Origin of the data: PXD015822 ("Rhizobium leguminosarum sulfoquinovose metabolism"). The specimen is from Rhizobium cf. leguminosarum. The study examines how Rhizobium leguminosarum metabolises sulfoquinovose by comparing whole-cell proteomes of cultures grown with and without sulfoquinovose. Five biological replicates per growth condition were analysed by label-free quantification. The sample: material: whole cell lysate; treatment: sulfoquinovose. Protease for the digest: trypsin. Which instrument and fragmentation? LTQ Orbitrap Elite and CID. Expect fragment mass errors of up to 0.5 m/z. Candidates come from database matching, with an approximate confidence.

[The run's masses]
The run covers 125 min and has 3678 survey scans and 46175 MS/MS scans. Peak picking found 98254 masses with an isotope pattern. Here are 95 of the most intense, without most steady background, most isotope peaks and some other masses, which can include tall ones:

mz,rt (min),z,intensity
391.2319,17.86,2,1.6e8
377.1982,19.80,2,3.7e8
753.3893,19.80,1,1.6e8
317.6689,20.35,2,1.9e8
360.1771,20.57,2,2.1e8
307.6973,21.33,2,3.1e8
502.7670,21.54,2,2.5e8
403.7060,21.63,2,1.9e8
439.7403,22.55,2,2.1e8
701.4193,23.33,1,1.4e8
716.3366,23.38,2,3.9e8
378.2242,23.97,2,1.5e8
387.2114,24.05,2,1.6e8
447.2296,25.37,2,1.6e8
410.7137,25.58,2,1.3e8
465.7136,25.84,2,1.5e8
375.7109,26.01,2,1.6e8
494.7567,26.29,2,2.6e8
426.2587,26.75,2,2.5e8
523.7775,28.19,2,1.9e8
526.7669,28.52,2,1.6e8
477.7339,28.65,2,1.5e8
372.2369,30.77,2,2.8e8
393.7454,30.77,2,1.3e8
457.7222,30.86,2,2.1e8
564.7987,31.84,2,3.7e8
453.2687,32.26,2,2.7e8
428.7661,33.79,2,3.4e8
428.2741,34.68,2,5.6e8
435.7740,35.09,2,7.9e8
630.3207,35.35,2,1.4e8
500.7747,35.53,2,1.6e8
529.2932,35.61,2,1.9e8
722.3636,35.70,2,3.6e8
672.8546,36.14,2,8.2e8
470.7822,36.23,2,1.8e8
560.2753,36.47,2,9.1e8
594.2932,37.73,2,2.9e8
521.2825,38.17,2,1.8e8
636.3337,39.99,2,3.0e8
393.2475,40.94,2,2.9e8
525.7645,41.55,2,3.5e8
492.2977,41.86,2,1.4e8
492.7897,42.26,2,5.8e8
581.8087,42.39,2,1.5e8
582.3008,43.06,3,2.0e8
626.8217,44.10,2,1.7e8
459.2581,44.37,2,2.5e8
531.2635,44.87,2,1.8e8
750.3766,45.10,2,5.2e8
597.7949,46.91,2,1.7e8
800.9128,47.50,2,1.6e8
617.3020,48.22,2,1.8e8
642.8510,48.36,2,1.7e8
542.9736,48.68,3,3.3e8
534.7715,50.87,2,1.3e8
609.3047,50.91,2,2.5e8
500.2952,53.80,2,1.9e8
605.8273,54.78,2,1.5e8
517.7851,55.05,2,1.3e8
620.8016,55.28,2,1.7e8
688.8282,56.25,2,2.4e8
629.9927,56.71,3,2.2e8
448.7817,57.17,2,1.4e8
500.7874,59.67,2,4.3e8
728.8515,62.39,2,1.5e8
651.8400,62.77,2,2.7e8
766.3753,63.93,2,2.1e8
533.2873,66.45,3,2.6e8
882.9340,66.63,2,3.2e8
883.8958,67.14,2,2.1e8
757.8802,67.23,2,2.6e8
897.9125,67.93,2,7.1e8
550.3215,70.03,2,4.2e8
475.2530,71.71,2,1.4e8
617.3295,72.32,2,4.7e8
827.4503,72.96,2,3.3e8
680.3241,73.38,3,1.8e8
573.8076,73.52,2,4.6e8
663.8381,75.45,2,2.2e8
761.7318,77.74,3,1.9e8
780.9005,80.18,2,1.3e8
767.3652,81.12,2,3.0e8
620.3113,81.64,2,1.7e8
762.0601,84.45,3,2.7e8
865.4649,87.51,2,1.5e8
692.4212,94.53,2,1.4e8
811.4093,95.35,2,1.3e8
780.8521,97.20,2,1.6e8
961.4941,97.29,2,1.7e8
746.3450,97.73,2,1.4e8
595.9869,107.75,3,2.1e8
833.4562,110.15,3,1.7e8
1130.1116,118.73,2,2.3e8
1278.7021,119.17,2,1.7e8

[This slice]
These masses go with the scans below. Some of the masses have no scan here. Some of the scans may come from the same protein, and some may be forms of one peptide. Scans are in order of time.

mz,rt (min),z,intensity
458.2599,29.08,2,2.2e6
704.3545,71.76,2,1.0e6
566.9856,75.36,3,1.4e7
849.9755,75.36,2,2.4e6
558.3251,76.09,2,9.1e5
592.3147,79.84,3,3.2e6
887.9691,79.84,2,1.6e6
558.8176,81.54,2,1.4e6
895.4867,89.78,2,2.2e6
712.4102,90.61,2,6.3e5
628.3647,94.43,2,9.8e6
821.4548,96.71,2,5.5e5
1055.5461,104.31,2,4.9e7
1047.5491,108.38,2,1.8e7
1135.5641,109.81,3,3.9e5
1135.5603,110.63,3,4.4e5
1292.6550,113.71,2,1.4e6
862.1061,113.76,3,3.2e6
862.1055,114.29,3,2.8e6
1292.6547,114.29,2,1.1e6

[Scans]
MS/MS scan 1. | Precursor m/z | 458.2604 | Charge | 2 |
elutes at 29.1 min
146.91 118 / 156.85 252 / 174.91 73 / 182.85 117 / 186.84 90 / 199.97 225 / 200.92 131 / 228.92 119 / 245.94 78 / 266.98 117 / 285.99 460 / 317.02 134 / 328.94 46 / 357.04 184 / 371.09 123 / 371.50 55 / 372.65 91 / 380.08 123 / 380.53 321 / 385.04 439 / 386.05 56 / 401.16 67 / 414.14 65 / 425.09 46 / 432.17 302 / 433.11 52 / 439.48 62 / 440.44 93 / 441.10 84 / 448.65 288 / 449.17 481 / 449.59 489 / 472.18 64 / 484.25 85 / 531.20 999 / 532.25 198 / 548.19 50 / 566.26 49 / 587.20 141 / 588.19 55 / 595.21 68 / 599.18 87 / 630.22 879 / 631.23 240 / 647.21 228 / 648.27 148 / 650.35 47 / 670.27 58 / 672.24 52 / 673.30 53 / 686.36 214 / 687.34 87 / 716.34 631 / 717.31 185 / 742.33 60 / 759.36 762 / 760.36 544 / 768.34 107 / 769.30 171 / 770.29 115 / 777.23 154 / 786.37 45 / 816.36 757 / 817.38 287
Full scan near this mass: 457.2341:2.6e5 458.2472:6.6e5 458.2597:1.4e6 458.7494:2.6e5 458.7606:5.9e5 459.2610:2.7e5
Top hit: VGEVVDAVK
Chance of being right: 0.99
Runners-up: -
Labelled peaks: {"146.91": "y1", "156.85": "b2", "245.94": "y2", "285.99": "b3", "317.02": "y3", "380.53": "y7²⁺", "385.04": "b4", "386.05": "b4 M+1", "414.14": "y4-H2O", "432.17": "y4", "433.11": "y4 M+1", "449.59": "precursor-H2O²⁺", "484.25": "b5", "531.20": "y5", "532.25": "y5 M+1", "599.18": "b6", "630.22": "y6", "631.23": "y6 M+1", "670.27": "b7", "742.33": "y7-NH3", "759.36": "y7", "769.30": "b8", "816.36": "y8", "817.38": "y8 M+1"}

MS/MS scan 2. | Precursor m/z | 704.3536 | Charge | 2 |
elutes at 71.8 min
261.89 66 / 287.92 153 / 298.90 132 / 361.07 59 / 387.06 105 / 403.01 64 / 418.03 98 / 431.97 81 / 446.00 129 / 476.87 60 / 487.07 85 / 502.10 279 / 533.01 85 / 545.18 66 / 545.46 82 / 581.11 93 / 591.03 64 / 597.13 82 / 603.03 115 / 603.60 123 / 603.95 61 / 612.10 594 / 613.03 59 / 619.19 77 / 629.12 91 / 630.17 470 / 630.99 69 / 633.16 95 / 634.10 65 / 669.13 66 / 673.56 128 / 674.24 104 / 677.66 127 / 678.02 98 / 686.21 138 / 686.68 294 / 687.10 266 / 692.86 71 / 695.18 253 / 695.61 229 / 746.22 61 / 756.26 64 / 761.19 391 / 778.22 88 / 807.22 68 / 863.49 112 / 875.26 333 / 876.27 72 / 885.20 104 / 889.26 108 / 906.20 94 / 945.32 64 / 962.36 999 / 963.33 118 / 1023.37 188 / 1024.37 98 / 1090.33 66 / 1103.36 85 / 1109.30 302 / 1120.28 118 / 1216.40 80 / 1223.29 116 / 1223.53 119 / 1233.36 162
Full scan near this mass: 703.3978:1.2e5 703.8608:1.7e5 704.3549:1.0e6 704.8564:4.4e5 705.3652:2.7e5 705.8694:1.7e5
Top hit: ALNFSNMQDVIR
Chance of being right: 0.99
Runners-up: -
Labelled peaks: {"287.92": "y2", "298.90": "b3", "387.06": "y3", "418.03": "a4", "446.00": "b4", "502.10": "y4", "533.01": "b5", "612.10": "y10²⁺", "619.19": "a6", "629.12": "b6-H2O", "630.17": "y5", "630.99": "y5 M+1", "669.13": "y11²⁺", "695.18": "precursor-H2O²⁺", "761.19": "y6", "778.22": "b7", "875.26": "y7", "876.27": "y7 M+1", "889.26": "b8-NH3", "906.20": "b8", "945.32": "y8-NH3", "962.36": "y8", "963.33": "y8 M+1", "1103.36": "b10-NH3", "1109.30": "y9", "1120.28": "b10", "1216.40": "b11-NH3", "1223.29": "y10", "1233.36": "b11"}

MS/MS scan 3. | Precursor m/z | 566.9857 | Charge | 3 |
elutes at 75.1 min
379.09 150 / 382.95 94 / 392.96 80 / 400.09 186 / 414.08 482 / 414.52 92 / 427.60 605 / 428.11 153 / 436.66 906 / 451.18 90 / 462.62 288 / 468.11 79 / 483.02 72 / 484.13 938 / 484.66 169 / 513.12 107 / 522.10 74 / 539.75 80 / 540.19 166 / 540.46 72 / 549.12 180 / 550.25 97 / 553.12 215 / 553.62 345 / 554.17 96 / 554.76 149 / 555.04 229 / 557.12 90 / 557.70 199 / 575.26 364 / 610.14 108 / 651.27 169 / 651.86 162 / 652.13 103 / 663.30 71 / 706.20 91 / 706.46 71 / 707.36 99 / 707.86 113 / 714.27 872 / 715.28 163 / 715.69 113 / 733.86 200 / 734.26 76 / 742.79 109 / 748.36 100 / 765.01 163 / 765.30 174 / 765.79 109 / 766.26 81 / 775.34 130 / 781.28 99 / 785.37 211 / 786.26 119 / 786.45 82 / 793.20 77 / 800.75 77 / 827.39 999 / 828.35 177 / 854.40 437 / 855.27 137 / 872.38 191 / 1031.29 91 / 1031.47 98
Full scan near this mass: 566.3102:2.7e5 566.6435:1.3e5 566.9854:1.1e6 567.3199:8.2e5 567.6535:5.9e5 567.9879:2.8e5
Top hit: TIRPMDLPTVIESVK
Chance of being right: 0.99
Runners-up: -
Labelled peaks: {"414.08": "b7²⁺", "436.66": "y8²⁺", "451.18": "b4-NH3", "462.62": "b8²⁺", "468.11": "b4", "513.12": "b9²⁺", "575.26": "y5", "714.27": "b6", "715.28": "b6 M+1", "742.79": "y13²⁺", "775.34": "y7", "827.39": "b7", "828.35": "b7 M+1", "872.38": "y8"}

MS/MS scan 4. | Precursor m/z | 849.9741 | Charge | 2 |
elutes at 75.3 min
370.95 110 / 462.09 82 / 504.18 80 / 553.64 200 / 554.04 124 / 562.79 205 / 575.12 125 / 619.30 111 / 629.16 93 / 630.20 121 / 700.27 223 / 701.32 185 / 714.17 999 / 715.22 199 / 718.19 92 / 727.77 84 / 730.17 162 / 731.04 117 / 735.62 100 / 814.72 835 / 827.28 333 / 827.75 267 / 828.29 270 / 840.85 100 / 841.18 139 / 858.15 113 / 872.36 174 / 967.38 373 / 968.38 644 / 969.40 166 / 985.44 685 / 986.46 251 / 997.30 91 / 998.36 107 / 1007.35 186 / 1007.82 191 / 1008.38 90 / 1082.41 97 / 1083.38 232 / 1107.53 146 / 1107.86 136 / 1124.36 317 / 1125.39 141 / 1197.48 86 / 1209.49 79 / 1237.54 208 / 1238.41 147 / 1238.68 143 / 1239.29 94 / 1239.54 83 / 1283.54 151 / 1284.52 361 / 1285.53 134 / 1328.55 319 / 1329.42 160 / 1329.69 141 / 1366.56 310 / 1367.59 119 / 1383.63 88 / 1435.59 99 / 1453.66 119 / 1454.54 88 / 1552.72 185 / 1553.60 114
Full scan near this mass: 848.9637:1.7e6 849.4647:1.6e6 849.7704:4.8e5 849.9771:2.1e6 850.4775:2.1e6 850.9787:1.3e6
Same neutral mass as scan 3, at another charge and at about the same time. Recurring here: that scan's b6, b7, y5 and y8.
Top hit: TIRPMDLPTVIESVK
Chance of being right: 0.99
Runners-up: -
Labelled peaks: {"370.95": "b3", "462.09": "y4", "504.18": "b9-H2O²⁺", "562.79": "b10²⁺", "575.12": "y5", "714.17": "b6", "715.22": "b6 M+1", "827.28": "b7", "840.85": "precursor-H2O²⁺", "872.36": "y8", "968.38": "y9-NH3", "969.40": "y9-NH3 M+1", "985.44": "y9", "986.46": "y9 M+1", "1007.35": "b9-H2O", "1107.53": "b10-NH3", "1124.36": "b10", "1125.39": "b10 M+1", "1209.49": "a11", "1237.54": "b11", "1238.41": "b11 M+1", "1328.55": "y12", "1329.42": "y12 M+1", "1366.56": "b12", "1367.59": "b12 M+1", "1435.59": "b13-H2O", "1453.66": "b13", "1454.54": "b13 M+1", "1552.72": "b14", "1553.60": "b14 M+1"}

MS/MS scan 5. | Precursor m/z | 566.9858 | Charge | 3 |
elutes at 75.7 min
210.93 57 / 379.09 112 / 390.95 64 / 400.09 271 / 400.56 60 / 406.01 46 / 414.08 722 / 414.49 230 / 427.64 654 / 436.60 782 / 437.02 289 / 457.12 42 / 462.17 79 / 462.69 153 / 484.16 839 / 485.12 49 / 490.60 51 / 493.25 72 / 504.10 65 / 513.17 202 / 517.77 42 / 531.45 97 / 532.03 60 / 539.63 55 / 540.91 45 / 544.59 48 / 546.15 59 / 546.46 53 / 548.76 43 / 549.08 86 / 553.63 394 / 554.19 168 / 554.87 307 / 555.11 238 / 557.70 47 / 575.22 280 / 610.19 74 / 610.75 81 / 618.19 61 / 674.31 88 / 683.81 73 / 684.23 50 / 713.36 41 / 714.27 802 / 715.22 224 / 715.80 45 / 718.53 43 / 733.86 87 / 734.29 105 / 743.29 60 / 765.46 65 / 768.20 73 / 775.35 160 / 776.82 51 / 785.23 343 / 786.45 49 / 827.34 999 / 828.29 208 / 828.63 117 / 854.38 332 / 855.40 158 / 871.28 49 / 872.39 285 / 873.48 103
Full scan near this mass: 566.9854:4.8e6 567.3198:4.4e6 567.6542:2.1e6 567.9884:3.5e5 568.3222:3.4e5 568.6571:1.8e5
The same precursor as scan 3. The peaks in common include that scan's b7, b7²⁺, b8²⁺, b9²⁺, y5, y7, y8 and y8²⁺.
Top hit: TIRPMDLPTVIESVK
Chance of being right: 0.99
Runners-up: -
Labelled peaks: {"414.08": "b7²⁺", "436.60": "y8²⁺", "462.17": "y4", "462.69": "b8²⁺", "493.25": "y9²⁺", "513.17": "b9²⁺", "554.19": "b10-NH3²⁺ or b10-H2O²⁺", "575.22": "y5", "610.75": "b11-NH3²⁺ or b11-H2O²⁺", "674.31": "y6", "683.81": "b12²⁺", "714.27": "b6", "715.22": "b6 M+1", "733.86": "y13-H2O²⁺", "775.35": "y7", "776.82": "b14²⁺", "827.34": "b7", "828.29": "b7 M+1", "872.39": "y8", "873.48": "y8 M+1"}

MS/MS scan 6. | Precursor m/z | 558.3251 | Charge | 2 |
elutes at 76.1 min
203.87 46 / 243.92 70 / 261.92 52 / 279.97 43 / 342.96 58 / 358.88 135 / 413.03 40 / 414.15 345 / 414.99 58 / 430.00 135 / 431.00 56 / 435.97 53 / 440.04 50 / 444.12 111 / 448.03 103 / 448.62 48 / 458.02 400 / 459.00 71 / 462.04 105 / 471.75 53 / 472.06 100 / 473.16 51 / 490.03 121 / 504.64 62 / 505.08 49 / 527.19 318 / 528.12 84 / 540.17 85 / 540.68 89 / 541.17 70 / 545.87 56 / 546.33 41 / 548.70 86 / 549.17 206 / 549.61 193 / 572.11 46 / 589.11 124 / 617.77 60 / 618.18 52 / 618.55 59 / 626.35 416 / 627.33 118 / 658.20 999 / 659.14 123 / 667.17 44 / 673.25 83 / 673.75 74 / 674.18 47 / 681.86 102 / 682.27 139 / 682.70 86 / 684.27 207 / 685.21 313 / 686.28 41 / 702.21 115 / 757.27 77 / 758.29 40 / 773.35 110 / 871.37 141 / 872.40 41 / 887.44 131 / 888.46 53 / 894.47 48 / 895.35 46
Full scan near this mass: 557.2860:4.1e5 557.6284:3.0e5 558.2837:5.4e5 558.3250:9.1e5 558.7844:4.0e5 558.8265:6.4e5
Top hit: LDNFVLPIGK
Chance of being right: 0.99
Runners-up: -
Labelled peaks: {"203.87": "y2", "342.96": "b3", "414.15": "y4", "414.99": "y4 M+1", "444.12": "y8²⁺", "462.04": "a4", "472.06": "b4-H2O", "490.03": "b4", "527.19": "y5", "528.12": "y5 M+1", "549.17": "precursor-H2O²⁺", "572.11": "b5-NH3", "589.11": "b5", "626.35": "y6", "627.33": "y6 M+1", "684.27": "b6-H2O", "685.21": "b6-NH3", "686.28": "b6-NH3 M+1", "702.21": "b6", "773.35": "y7", "887.44": "y8", "888.46": "y8 M+1", "894.47": "b8-H2O"}

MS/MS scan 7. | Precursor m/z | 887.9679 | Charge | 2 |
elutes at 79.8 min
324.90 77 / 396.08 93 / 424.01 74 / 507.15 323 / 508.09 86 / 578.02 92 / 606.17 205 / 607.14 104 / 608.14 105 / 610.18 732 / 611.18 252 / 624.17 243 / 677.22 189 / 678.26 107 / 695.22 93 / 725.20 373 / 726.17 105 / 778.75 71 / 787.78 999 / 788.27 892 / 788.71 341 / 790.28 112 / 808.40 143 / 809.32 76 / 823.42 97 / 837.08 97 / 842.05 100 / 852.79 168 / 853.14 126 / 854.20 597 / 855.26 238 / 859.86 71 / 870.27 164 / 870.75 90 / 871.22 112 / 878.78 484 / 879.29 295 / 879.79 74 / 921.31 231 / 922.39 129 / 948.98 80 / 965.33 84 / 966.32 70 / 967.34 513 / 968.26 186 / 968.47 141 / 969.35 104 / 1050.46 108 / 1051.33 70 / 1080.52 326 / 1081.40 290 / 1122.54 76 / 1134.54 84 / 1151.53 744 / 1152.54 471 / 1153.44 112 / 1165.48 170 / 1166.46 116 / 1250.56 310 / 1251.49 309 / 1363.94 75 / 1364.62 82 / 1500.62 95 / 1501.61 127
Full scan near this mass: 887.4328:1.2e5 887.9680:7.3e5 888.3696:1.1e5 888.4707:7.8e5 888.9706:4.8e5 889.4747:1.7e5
Top hit: EAPNLVALLEDPTHQK
Chance of being right: 0.99
Runners-up: -
Labelled peaks: {"507.15": "b5-H2O", "606.17": "b6-H2O", "610.18": "y5", "611.18": "y5 M+1", "624.17": "b6", "677.22": "b7-H2O", "695.22": "b7", "725.20": "y6", "726.17": "y6 M+1", "778.75": "y14-H2O²⁺", "787.78": "y14²⁺", "790.28": "b8-H2O", "808.40": "b8", "809.32": "b8 M+1", "823.42": "y15²⁺", "854.20": "y7", "855.26": "y7 M+1", "878.78": "precursor-H2O²⁺", "921.31": "b9", "922.39": "b9 M+1", "967.34": "y8", "968.26": "y8 M+1", "1050.46": "b10", "1051.33": "b10 M+1", "1080.52": "y9", "1134.54": "y10-NH3", "1151.53": "y10", "1152.54": "y10 M+1", "1165.48": "b11", "1166.46": "b11 M+1", "1250.56": "y11", "1500.62": "b14"}

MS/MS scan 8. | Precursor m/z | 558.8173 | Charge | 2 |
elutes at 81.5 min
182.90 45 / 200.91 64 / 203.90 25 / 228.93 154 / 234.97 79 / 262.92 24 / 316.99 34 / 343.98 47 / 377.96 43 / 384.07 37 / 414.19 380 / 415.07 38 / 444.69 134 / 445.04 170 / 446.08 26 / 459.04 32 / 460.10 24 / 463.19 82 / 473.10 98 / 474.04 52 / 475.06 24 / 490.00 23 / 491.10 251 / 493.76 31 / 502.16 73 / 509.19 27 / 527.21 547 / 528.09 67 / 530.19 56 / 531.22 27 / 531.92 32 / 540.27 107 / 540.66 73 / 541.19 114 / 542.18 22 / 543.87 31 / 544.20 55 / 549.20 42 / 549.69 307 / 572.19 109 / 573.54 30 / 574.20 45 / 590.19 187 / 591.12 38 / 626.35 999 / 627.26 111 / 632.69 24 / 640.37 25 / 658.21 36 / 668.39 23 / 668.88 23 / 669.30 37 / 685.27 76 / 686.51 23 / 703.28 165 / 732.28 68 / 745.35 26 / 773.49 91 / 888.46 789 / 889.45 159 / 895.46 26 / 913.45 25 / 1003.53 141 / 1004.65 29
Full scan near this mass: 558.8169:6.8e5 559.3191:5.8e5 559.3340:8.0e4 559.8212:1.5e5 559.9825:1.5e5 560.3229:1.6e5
Relative to scan 6, the neutral mass is about 0.98 Da heavier. The peaks in common include that scan's y4, y5, y6 and y7.
Top hit: LDN(+0.98)FVLPIGK
Chance of being right: 0.99
Runners-up: -
Labelled peaks: {"228.93": "b2", "316.99": "y3", "343.98": "b3", "414.19": "y4", "415.07": "y4 M+1", "445.04": "y8²⁺", "463.19": "a4", "473.10": "b4-H2O", "491.10": "b4", "502.16": "y9²⁺", "527.21": "y5", "528.09": "y5 M+1", "549.69": "precursor-H2O²⁺", "572.19": "b5-H2O", "590.19": "b5", "591.12": "b5 M+1", "626.35": "y6", "627.26": "y6 M+1", "685.27": "b6-H2O", "703.28": "b6", "773.49": "y7", "888.46": "y8", "889.45": "y8 M+1", "895.46": "b8-H2O", "913.45": "b8", "1003.53": "y9", "1004.65": "y9 M+1"}

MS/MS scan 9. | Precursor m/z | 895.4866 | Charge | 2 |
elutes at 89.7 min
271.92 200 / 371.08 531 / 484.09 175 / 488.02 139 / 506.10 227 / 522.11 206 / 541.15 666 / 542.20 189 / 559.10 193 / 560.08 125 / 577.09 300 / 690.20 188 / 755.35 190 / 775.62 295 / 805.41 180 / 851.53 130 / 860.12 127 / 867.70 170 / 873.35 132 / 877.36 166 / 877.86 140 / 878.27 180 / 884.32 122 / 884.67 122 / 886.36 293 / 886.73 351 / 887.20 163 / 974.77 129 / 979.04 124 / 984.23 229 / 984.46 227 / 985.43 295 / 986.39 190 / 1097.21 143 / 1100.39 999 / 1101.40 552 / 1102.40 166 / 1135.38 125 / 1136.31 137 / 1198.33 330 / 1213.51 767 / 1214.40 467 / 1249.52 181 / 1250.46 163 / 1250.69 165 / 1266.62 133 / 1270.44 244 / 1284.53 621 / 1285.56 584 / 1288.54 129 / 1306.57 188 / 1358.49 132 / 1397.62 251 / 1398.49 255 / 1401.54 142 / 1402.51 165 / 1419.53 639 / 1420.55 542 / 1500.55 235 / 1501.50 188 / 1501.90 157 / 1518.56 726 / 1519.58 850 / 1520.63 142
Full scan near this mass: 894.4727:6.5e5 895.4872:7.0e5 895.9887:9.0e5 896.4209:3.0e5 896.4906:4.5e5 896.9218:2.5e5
Top hit: YTGAIAIDTETLGLVPR
Chance of being right: 0.99
Runners-up: -
Labelled peaks: {"271.92": "y2", "371.08": "y3", "484.09": "y4", "488.02": "b5-H2O", "506.10": "b5", "541.15": "y5", "542.20": "y5 M+1", "559.10": "b6-H2O", "577.09": "b6", "690.20": "b7", "755.35": "y7", "878.27": "a9", "884.32": "y8", "886.73": "precursor-H2O²⁺", "985.43": "y9", "986.39": "y9 M+1", "1100.39": "y10", "1101.40": "y10 M+1", "1136.31": "b11", "1213.51": "y11", "1214.40": "y11 M+1", "1249.52": "b12", "1250.46": "b12 M+1", "1284.53": "y12", "1285.56": "y12 M+1", "1288.54": "b13-H2O", "1306.57": "b13", "1397.62": "y13", "1398.49": "y13 M+1", "1401.54": "b14-H2O", "1419.53": "b14", "1420.55": "b14 M+1", "1500.55": "b15-H2O", "1501.50": "b15-H2O M+1", "1518.56": "b15", "1519.58": "b15 M+1"}

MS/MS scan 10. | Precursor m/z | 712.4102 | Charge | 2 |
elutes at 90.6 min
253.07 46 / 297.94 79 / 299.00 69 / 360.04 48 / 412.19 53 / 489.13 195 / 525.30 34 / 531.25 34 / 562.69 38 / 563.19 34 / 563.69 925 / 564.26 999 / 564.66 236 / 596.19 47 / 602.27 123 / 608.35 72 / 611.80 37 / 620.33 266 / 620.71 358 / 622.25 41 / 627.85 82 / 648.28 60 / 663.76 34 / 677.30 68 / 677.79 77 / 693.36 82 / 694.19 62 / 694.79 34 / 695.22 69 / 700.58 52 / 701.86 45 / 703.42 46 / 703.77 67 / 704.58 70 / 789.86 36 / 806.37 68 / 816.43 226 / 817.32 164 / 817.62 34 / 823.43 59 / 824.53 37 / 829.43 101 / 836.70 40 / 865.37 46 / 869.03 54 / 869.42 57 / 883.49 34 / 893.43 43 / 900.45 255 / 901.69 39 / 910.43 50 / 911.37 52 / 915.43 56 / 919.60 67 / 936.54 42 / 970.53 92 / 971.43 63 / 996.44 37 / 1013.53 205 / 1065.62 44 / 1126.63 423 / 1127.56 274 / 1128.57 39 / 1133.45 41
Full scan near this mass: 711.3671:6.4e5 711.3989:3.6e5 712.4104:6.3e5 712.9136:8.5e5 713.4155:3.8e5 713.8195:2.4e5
Relative to scan 1, this peptide measures about 508.30 Da heavier. The peaks in common include scan 1's y5 and y8. Shifted by that mass: scan 1's b4 to 893.43 (b9 here).
Top hit: LALPNVGEVVDAVK
Chance of being right: 0.90
Runners-up: -
Labelled peaks: {"531.25": "y5", "564.26": "y11²⁺", "608.35": "b6", "620.71": "y12²⁺", "648.28": "b7-NH3", "816.43": "y8", "893.43": "b9", "915.43": "y9", "1126.63": "y11", "1127.56": "y11 M+1"}

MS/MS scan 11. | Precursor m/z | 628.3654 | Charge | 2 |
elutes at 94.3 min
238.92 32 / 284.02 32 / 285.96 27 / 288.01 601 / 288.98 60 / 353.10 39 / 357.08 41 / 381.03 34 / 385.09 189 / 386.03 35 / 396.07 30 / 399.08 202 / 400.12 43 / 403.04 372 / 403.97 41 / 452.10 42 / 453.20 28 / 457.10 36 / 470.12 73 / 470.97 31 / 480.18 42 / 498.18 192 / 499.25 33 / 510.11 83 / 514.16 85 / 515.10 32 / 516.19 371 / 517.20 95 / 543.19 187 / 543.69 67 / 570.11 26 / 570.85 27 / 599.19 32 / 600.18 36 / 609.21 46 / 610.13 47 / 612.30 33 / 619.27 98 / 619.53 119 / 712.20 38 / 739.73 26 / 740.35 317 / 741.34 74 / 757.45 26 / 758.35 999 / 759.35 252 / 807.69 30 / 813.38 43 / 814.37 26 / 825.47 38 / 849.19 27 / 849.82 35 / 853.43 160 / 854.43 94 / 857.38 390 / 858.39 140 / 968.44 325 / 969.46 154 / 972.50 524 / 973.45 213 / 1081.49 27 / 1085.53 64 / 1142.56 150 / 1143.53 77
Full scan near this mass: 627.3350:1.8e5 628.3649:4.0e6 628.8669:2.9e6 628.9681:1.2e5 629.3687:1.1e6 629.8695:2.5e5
Top hit: LGIDVELIDLR
Chance of being right: 0.50
Runners-up: IGIDVELIDLR, 0.50
Labelled peaks (top candidate): {"284.02": "b3", "288.01": "y2", "381.03": "b4-H2O", "385.09": "y3-H2O", "399.08": "b4", "400.12": "b4 M+1", "403.04": "y3", "403.97": "y3 M+1", "480.18": "b5-H2O", "498.18": "b5", "516.19": "y4", "517.20": "y4 M+1", "543.19": "y9²⁺", "609.21": "b6-H2O", "612.30": "y5-NH3", "619.53": "precursor-H2O²⁺", "740.35": "b7", "758.35": "y6", "759.35": "y6 M+1", "853.43": "b8", "854.43": "b8 M+1", "857.38": "y7", "858.39": "y7 M+1", "968.44": "b9", "969.46": "b9 M+1", "972.50": "y8", "973.45": "y8 M+1", "1081.49": "b10", "1085.53": "y9", "1142.56": "y10", "1143.53": "y10 M+1"}

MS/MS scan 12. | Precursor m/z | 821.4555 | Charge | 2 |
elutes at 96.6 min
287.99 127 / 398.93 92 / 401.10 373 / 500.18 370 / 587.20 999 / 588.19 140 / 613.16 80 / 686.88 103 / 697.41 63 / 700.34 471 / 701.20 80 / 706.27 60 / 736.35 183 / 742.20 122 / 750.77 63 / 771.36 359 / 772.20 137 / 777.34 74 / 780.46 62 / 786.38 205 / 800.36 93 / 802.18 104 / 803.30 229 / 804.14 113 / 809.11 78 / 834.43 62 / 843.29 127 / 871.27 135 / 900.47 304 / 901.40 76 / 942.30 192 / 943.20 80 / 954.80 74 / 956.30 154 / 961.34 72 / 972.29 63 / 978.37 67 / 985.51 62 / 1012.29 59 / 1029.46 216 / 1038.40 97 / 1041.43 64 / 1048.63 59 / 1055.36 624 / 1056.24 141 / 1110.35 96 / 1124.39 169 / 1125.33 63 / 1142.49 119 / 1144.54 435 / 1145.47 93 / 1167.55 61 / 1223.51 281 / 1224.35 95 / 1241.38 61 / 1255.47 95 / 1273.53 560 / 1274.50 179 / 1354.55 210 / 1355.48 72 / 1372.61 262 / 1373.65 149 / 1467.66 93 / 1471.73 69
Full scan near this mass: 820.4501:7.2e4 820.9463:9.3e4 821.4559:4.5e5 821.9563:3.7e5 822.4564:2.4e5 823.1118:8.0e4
Top hit: VAVVEDEEALSVLLR
Chance of being right: 0.99
Runners-up: -
Labelled peaks: {"287.99": "y2", "401.10": "y3", "500.18": "y4", "587.20": "y5", "588.19": "y5 M+1", "613.16": "b6", "686.88": "y12²⁺", "700.34": "y6", "701.20": "y6 M+1", "736.35": "y13²⁺", "742.20": "b7", "771.36": "y7", "772.20": "y7 M+1", "843.29": "a8", "871.27": "b8", "900.47": "y8", "901.40": "y8 M+1", "942.30": "b9", "943.20": "b9 M+1", "1029.46": "y9", "1055.36": "b10", "1056.24": "b10 M+1", "1124.39": "b11-H2O", "1125.33": "b11-H2O M+1", "1142.49": "b11", "1144.54": "y10", "1145.47": "y10 M+1", "1223.51": "b12-H2O", "1224.35": "b12-H2O M+1", "1241.38": "b12", "1255.47": "y11-H2O", "1273.53": "y11", "1274.50": "y11 M+1", "1354.55": "b13", "1372.61": "y12", "1373.65": "y12 M+1", "1467.66": "b14", "1471.73": "y13"}

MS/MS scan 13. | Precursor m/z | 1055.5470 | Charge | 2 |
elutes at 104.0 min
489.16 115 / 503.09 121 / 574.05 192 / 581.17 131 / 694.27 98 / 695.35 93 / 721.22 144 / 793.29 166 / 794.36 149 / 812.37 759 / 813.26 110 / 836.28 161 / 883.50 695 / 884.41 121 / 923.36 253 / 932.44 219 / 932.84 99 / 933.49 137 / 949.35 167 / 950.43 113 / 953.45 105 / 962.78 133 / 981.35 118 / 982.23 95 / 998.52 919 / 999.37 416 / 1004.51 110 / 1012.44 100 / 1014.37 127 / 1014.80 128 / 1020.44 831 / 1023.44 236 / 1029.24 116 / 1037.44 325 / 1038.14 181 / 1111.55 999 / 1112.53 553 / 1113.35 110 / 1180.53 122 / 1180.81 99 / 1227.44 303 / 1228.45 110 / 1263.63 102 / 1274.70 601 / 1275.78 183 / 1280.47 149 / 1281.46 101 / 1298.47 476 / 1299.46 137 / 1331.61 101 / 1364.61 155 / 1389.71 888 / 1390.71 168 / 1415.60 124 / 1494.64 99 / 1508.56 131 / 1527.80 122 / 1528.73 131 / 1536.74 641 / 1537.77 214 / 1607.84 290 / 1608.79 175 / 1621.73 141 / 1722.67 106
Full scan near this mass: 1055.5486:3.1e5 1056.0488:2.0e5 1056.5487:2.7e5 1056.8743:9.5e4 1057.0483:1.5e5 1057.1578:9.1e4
Top hit: VM(+15.99)QQAFDYLDAPILTIAGK
Chance of being right: 0.99
Runners-up: -
Labelled peaks: {"489.16": "y5", "503.09": "b4", "574.05": "b5", "721.22": "b6", "812.37": "y8", "813.26": "y8 M+1", "836.28": "b7", "883.50": "y9", "884.41": "y9 M+1", "932.44": "y17²⁺", "981.35": "b8-H2O", "998.52": "y10", "1111.55": "y11", "1227.44": "b10", "1228.45": "b10 M+1", "1274.70": "y12", "1275.78": "y12 M+1", "1280.47": "b11-H2O", "1298.47": "b11", "1299.46": "b11 M+1", "1389.71": "y13", "1390.71": "y13 M+1", "1508.56": "b13", "1536.74": "y14", "1537.77": "y14 M+1", "1607.84": "y15", "1608.79": "y15 M+1", "1621.73": "b14", "1722.67": "b15"}

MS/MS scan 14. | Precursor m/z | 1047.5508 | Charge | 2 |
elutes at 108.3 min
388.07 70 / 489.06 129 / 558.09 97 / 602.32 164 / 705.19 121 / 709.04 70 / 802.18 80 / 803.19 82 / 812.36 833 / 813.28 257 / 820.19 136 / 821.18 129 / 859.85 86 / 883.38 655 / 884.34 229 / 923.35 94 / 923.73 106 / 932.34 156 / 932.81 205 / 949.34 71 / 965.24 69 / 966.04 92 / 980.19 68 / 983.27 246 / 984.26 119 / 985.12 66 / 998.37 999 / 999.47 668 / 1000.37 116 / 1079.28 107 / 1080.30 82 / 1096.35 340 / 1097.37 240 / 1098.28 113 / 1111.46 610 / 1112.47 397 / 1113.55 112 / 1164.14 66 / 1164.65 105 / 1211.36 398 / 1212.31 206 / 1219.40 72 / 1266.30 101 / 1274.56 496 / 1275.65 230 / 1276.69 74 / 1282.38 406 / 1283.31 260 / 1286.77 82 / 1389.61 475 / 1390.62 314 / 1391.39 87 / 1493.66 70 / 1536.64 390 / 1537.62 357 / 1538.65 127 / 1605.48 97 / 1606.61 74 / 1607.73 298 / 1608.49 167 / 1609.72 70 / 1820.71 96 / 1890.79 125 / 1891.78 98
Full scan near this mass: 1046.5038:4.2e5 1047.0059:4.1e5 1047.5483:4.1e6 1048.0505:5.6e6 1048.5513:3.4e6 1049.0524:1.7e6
Relative to scan 13, this peptide measures about 15.99 Da lighter. The peaks in common include that scan's y9, y10, y11, y12, y13, y14, y15 and y17²⁺. Shifted by that mass: scan 13's b5 to 558.09, b6 to 705.19, b7 to 820.19, b10 to 1211.36, b11 to 1282.38.
Top hit: VMQQAFDYLDAPILTIAGK
Chance of being right: 0.99
Runners-up: -
Labelled peaks: {"388.07": "y4", "489.06": "y5", "558.09": "b5", "602.32": "y6", "705.19": "b6", "802.18": "b7-H2O", "803.19": "b7-NH3", "812.36": "y8", "813.28": "y8 M+1", "820.19": "b7", "883.38": "y9", "884.34": "y9 M+1", "923.35": "y17-H2O²⁺", "932.81": "y17²⁺", "965.24": "b8-H2O", "983.27": "b8", "984.26": "b8 M+1", "998.37": "y10", "999.47": "y10 M+1", "1079.28": "b9-NH3", "1080.30": "b9-NH3 M+1", "1096.35": "b9", "1097.37": "b9 M+1", "1111.46": "y11", "1112.47": "y11 M+1", "1211.36": "b10", "1212.31": "b10 M+1", "1274.56": "y12", "1275.65": "y12 M+1", "1282.38": "b11", "1283.31": "b11 M+1", "1389.61": "y13", "1390.62": "y13 M+1", "1536.64": "y14", "1537.62": "y14 M+1", "1607.73": "y15", "1890.79": "b17", "1891.78": "b17 M+1"}

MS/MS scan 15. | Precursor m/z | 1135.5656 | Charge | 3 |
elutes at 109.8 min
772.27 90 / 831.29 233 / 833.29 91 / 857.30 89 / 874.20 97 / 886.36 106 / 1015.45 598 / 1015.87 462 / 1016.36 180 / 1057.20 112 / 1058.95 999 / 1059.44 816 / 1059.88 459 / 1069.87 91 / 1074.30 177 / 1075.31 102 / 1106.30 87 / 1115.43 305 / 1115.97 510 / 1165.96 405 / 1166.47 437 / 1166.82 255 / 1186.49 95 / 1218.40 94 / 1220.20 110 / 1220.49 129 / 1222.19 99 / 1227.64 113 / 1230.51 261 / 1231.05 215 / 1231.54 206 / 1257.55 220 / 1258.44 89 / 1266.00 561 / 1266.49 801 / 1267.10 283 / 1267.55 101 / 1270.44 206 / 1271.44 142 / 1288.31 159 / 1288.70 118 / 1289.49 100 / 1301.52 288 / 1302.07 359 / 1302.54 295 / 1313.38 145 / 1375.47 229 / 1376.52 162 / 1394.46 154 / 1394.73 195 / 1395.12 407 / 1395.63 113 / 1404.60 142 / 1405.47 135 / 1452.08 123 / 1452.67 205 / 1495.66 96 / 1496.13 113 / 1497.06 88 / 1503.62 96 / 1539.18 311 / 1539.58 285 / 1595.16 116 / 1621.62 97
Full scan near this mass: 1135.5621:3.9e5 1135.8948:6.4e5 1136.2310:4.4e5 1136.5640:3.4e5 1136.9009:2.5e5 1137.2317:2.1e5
Top hit: AQQSSDWAAETLSPAQLEYAASDVLYLHALR
Chance of being right: 0.90
Runners-up: -
Labelled peaks: {"772.27": "y6 or b15²⁺", "857.30": "b8-NH3", "874.20": "b8", "1015.45": "y18²⁺", "1058.95": "y19²⁺", "1074.30": "b10 or b20²⁺", "1115.97": "y20²⁺", "1166.47": "y21²⁺", "1186.49": "y10", "1230.51": "y22²⁺", "1257.55": "y11", "1258.44": "y11 M+1", "1266.49": "y23²⁺", "1288.70": "b12", "1302.07": "y24²⁺", "1375.47": "b13", "1376.52": "b13 M+1", "1395.12": "y25²⁺", "1452.08": "y26²⁺", "1496.13": "y27²⁺", "1539.18": "y28²⁺"}

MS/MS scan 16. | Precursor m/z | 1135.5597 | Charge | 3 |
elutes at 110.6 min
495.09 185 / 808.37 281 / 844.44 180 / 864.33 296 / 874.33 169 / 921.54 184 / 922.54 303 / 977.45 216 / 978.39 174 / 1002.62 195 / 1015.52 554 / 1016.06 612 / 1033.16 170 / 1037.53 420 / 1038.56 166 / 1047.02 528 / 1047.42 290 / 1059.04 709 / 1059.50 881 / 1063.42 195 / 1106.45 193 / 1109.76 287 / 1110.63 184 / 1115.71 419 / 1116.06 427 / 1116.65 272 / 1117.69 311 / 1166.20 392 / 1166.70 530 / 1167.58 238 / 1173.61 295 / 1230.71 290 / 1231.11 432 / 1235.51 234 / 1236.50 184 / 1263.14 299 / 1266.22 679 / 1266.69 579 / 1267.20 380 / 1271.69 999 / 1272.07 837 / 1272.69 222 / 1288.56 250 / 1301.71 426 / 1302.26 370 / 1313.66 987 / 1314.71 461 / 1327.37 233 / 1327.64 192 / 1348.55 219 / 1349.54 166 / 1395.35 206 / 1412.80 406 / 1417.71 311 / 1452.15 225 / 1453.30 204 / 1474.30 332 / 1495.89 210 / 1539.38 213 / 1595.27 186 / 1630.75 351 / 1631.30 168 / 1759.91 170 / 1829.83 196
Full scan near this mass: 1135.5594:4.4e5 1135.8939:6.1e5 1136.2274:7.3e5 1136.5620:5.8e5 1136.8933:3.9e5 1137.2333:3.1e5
Same precursor as scan 15. Shared peaks include that scan's y18²⁺, y20²⁺, y21²⁺, y23²⁺, y24²⁺, y26²⁺, y27²⁺ and y28²⁺.
Top hit: AQQSSDWAAETLSPAQLEYAASDVLYLHALR
Chance of being right: 0.90
Runners-up: -
Labelled peaks: {"874.33": "b8", "1015.52": "y18²⁺", "1059.50": "y19²⁺", "1116.06": "y20²⁺", "1166.20": "y21²⁺", "1231.11": "y22²⁺", "1266.22": "y23²⁺", "1288.56": "b12", "1301.71": "y24²⁺", "1452.15": "y26²⁺", "1495.89": "y27²⁺", "1539.38": "y28²⁺"}

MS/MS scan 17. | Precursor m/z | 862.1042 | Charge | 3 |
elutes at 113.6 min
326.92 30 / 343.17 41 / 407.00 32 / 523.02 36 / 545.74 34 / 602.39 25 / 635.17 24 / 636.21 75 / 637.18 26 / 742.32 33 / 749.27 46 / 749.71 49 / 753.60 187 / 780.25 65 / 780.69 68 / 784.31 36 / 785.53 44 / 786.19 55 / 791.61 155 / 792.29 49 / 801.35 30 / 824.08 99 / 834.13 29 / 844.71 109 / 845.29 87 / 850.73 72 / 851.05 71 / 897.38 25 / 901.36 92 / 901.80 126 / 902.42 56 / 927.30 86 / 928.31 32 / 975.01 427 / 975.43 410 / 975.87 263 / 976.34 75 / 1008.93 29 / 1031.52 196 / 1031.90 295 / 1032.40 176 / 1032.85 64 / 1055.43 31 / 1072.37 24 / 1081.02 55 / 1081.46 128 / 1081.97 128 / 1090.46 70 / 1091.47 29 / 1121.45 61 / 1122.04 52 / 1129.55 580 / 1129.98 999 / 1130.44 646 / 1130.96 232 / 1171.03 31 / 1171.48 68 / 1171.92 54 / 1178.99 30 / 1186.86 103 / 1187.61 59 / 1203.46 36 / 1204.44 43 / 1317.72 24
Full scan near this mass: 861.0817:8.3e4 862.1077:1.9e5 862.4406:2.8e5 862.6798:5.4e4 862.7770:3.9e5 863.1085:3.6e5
Top hit: DPNPVIFLENEILYGQHFDVPK
Chance of being right: 0.99
Runners-up: -
Labelled peaks: {"343.17": "y3", "636.21": "b6", "637.18": "b6 M+1", "742.32": "y6", "753.60": "y19³⁺", "780.69": "y13²⁺", "791.61": "y20³⁺", "824.08": "y21³⁺", "844.71": "y14²⁺", "901.80": "y15²⁺", "927.30": "y8", "928.31": "y8 M+1", "975.01": "y16²⁺", "1031.90": "y17²⁺", "1081.46": "y18²⁺", "1090.46": "y9", "1091.47": "y9 M+1", "1129.98": "y19²⁺", "1171.03": "b20²⁺", "1186.86": "y20²⁺"}

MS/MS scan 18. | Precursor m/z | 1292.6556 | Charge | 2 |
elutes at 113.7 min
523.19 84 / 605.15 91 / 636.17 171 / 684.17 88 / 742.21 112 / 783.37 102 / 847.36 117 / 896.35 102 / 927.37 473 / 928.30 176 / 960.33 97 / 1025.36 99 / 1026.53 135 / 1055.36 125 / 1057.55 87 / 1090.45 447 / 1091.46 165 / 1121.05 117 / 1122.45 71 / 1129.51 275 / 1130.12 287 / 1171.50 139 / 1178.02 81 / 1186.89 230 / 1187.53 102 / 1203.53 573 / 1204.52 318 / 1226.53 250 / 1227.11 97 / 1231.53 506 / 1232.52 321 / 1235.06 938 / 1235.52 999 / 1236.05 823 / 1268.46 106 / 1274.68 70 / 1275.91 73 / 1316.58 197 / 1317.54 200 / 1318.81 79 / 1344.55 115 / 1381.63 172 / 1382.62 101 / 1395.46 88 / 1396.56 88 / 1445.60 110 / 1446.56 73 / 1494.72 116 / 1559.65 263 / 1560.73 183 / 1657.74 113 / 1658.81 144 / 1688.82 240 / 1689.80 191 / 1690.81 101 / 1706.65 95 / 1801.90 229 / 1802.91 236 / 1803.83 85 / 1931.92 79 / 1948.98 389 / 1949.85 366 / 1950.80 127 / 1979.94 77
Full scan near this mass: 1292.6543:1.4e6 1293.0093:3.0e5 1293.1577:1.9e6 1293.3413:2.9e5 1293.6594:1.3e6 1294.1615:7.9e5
The same neutral mass as scan 17, at another charge and at about the same time. Recurring here: scan 17's b6, y6, y8, y9 and y19²⁺.
Top hit: DPNPVIFLENEILYGQHFDVPK
Chance of being right: 0.99
Runners-up: -
Labelled peaks: {"523.19": "b5", "605.15": "y5", "636.17": "b6", "742.21": "y6", "783.37": "b7", "896.35": "b8", "927.37": "y8", "928.30": "y8 M+1", "1025.36": "b9", "1090.45": "y9", "1091.46": "y9 M+1", "1122.45": "b10-NH3", "1129.51": "y19²⁺", "1203.53": "y10", "1204.52": "y10 M+1", "1235.52": "y21²⁺", "1268.46": "b11", "1316.58": "y11", "1317.54": "y11 M+1", "1381.63": "b12", "1382.62": "b12 M+1", "1445.60": "y12", "1446.56": "y12 M+1", "1494.72": "b13", "1559.65": "y13", "1560.73": "y13 M+1", "1657.74": "b14", "1658.81": "b14 M+1", "1688.82": "y14", "1689.80": "y14 M+1", "1801.90": "y15", "1802.91": "y15 M+1", "1931.92": "y16-NH3", "1948.98": "y16", "1949.85": "y16 M+1", "1979.94": "b17"}

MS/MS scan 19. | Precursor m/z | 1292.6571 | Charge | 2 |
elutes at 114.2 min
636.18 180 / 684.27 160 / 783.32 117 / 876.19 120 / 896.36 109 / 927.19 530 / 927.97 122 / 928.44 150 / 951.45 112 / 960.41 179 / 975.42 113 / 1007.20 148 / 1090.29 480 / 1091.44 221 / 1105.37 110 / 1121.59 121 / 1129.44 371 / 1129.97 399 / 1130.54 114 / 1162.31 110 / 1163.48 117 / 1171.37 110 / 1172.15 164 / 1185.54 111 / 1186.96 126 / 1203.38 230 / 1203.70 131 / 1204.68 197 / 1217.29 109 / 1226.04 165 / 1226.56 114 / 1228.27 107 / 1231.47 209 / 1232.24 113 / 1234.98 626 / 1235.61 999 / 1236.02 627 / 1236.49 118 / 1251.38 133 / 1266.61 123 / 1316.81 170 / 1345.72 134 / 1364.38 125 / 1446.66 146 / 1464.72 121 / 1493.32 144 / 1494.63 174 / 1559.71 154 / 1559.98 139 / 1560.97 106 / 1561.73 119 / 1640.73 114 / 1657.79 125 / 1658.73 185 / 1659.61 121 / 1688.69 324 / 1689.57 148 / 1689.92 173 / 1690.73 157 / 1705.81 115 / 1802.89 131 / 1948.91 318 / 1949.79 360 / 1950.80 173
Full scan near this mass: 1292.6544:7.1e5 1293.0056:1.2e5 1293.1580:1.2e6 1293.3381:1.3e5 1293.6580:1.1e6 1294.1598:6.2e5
The same precursor as scan 18. The peaks in common include scan 18's y9, y10, y11, y13, y14, y16, y19²⁺ and y21²⁺.
Top hit: DPNPVIFLENEILYGQHFDVPK
Chance of being right: 0.99
Runners-up: -
Labelled peaks: {"636.18": "b6", "783.32": "b7", "896.36": "b8", "927.19": "y8", "1090.29": "y9", "1091.44": "y9 M+1", "1121.59": "b19²⁺ or b10-H2O", "1129.97": "y19²⁺", "1185.54": "y10-H2O", "1203.38": "y10", "1235.61": "y21²⁺", "1251.38": "b11-NH3", "1316.81": "y11", "1494.63": "b13", "1559.71": "y13", "1640.73": "b14-NH3", "1657.79": "b14", "1688.69": "y14", "1689.57": "y14 M+1", "1948.91": "y16", "1949.79": "y16 M+1"}

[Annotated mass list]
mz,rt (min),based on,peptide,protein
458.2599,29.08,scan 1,VGEVVDAVK,Pyruvate dehydrogenase E1 component subunit beta (A0A4Q8XYA2)
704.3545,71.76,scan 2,ALNFSNMQDVIR,Phosphate regulon transcriptional regulatory protein PhoB (A0A7X0DRL6)
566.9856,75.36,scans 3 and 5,TIRPMDLPTVIESVK,Pyruvate dehydrogenase E1 component subunit beta (A0A4Q8XYA2)
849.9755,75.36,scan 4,TIRPMDLPTVIESVK,Pyruvate dehydrogenase E1 component subunit beta (A0A4Q8XYA2)
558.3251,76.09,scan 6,LDNFVLPIGK,Pyruvate dehydrogenase E1 component subunit beta (A0A4Q8XYA2)
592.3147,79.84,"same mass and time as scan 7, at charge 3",EAPNLVALLEDPTHQK,3'-5' exonuclease (A0A179BDD4)
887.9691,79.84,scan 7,EAPNLVALLEDPTHQK,3'-5' exonuclease (A0A179BDD4)
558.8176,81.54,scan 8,LDN(+0.98)FVLPIGK,Pyruvate dehydrogenase E1 component subunit beta (A0A4Q8XYA2)
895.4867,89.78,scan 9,YTGAIAIDTETLGLVPR,3'-5' exonuclease (A0A179BDD4)
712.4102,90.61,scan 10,LALPNVGEVVDAVK,Pyruvate dehydrogenase E1 component subunit beta (A0A4Q8XYA2)
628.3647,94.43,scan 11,LGIDVELIDLR (I or L uncertain),Pyruvate dehydrogenase E1 component subunit beta (A0A4Q8XYA2)
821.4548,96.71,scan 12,VAVVEDEEALSVLLR,Phosphate regulon transcriptional regulatory protein PhoB (A0A7X0DRL6)
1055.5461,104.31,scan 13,VM(+15.99)QQAFDYLDAPILTIAGK,Pyruvate dehydrogenase E1 component subunit beta (A0A4Q8XYA2)
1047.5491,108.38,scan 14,VMQQAFDYLDAPILTIAGK,Pyruvate dehydrogenase E1 component subunit beta (A0A4Q8XYA2)
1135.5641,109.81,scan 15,AQQSSDWAAETLSPAQLEYAASDVLYLHALR,3'-5' exonuclease (A0A179BDD4)
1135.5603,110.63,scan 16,AQQSSDWAAETLSPAQLEYAASDVLYLHALR,3'-5' exonuclease (A0A179BDD4)
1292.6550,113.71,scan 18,DPNPVIFLENEILYGQHFDVPK,Pyruvate dehydrogenase E1 component subunit beta (A0A4Q8XYA2)
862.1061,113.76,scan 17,DPNPVIFLENEILYGQHFDVPK,Pyruvate dehydrogenase E1 component subunit beta (A0A4Q8XYA2)
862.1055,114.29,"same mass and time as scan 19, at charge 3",DPNPVIFLENEILYGQHFDVPK,Pyruvate dehydrogenase E1 component subunit beta (A0A4Q8XYA2)
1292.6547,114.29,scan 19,DPNPVIFLENEILYGQHFDVPK,Pyruvate dehydrogenase E1 component subunit beta (A0A4Q8XYA2)

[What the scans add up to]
- Scans 1, 3, 4, 5, 6, 8, 10, 11, 13, 14, 17, 18 and 19: 7 peptides of Pyruvate dehydrogenase E1 component subunit beta (ELI03_09090, A0A4Q8XYA2, Rhizobium leguminosarum). These scans cover residues 301-332, 364-389, 414-432 and 445-458 of its 463 residues.
- Scans 2 and 12: 2 peptides of Phosphate regulon transcriptional regulatory protein PhoB (GGE66_001414, A0A7X0DRL6, Rhizobium leguminosarum). These scans cover residues 5-19 and 205-216 of its 227 residues.
- Scans 7, 9, 15 and 16: 3 peptides of 3'-5' exonuclease (A4U53_31805, A0A179BDD4, Rhizobium leguminosarum). These scans cover residues 20-36, 63-78 and 135-165 of its 208 residues.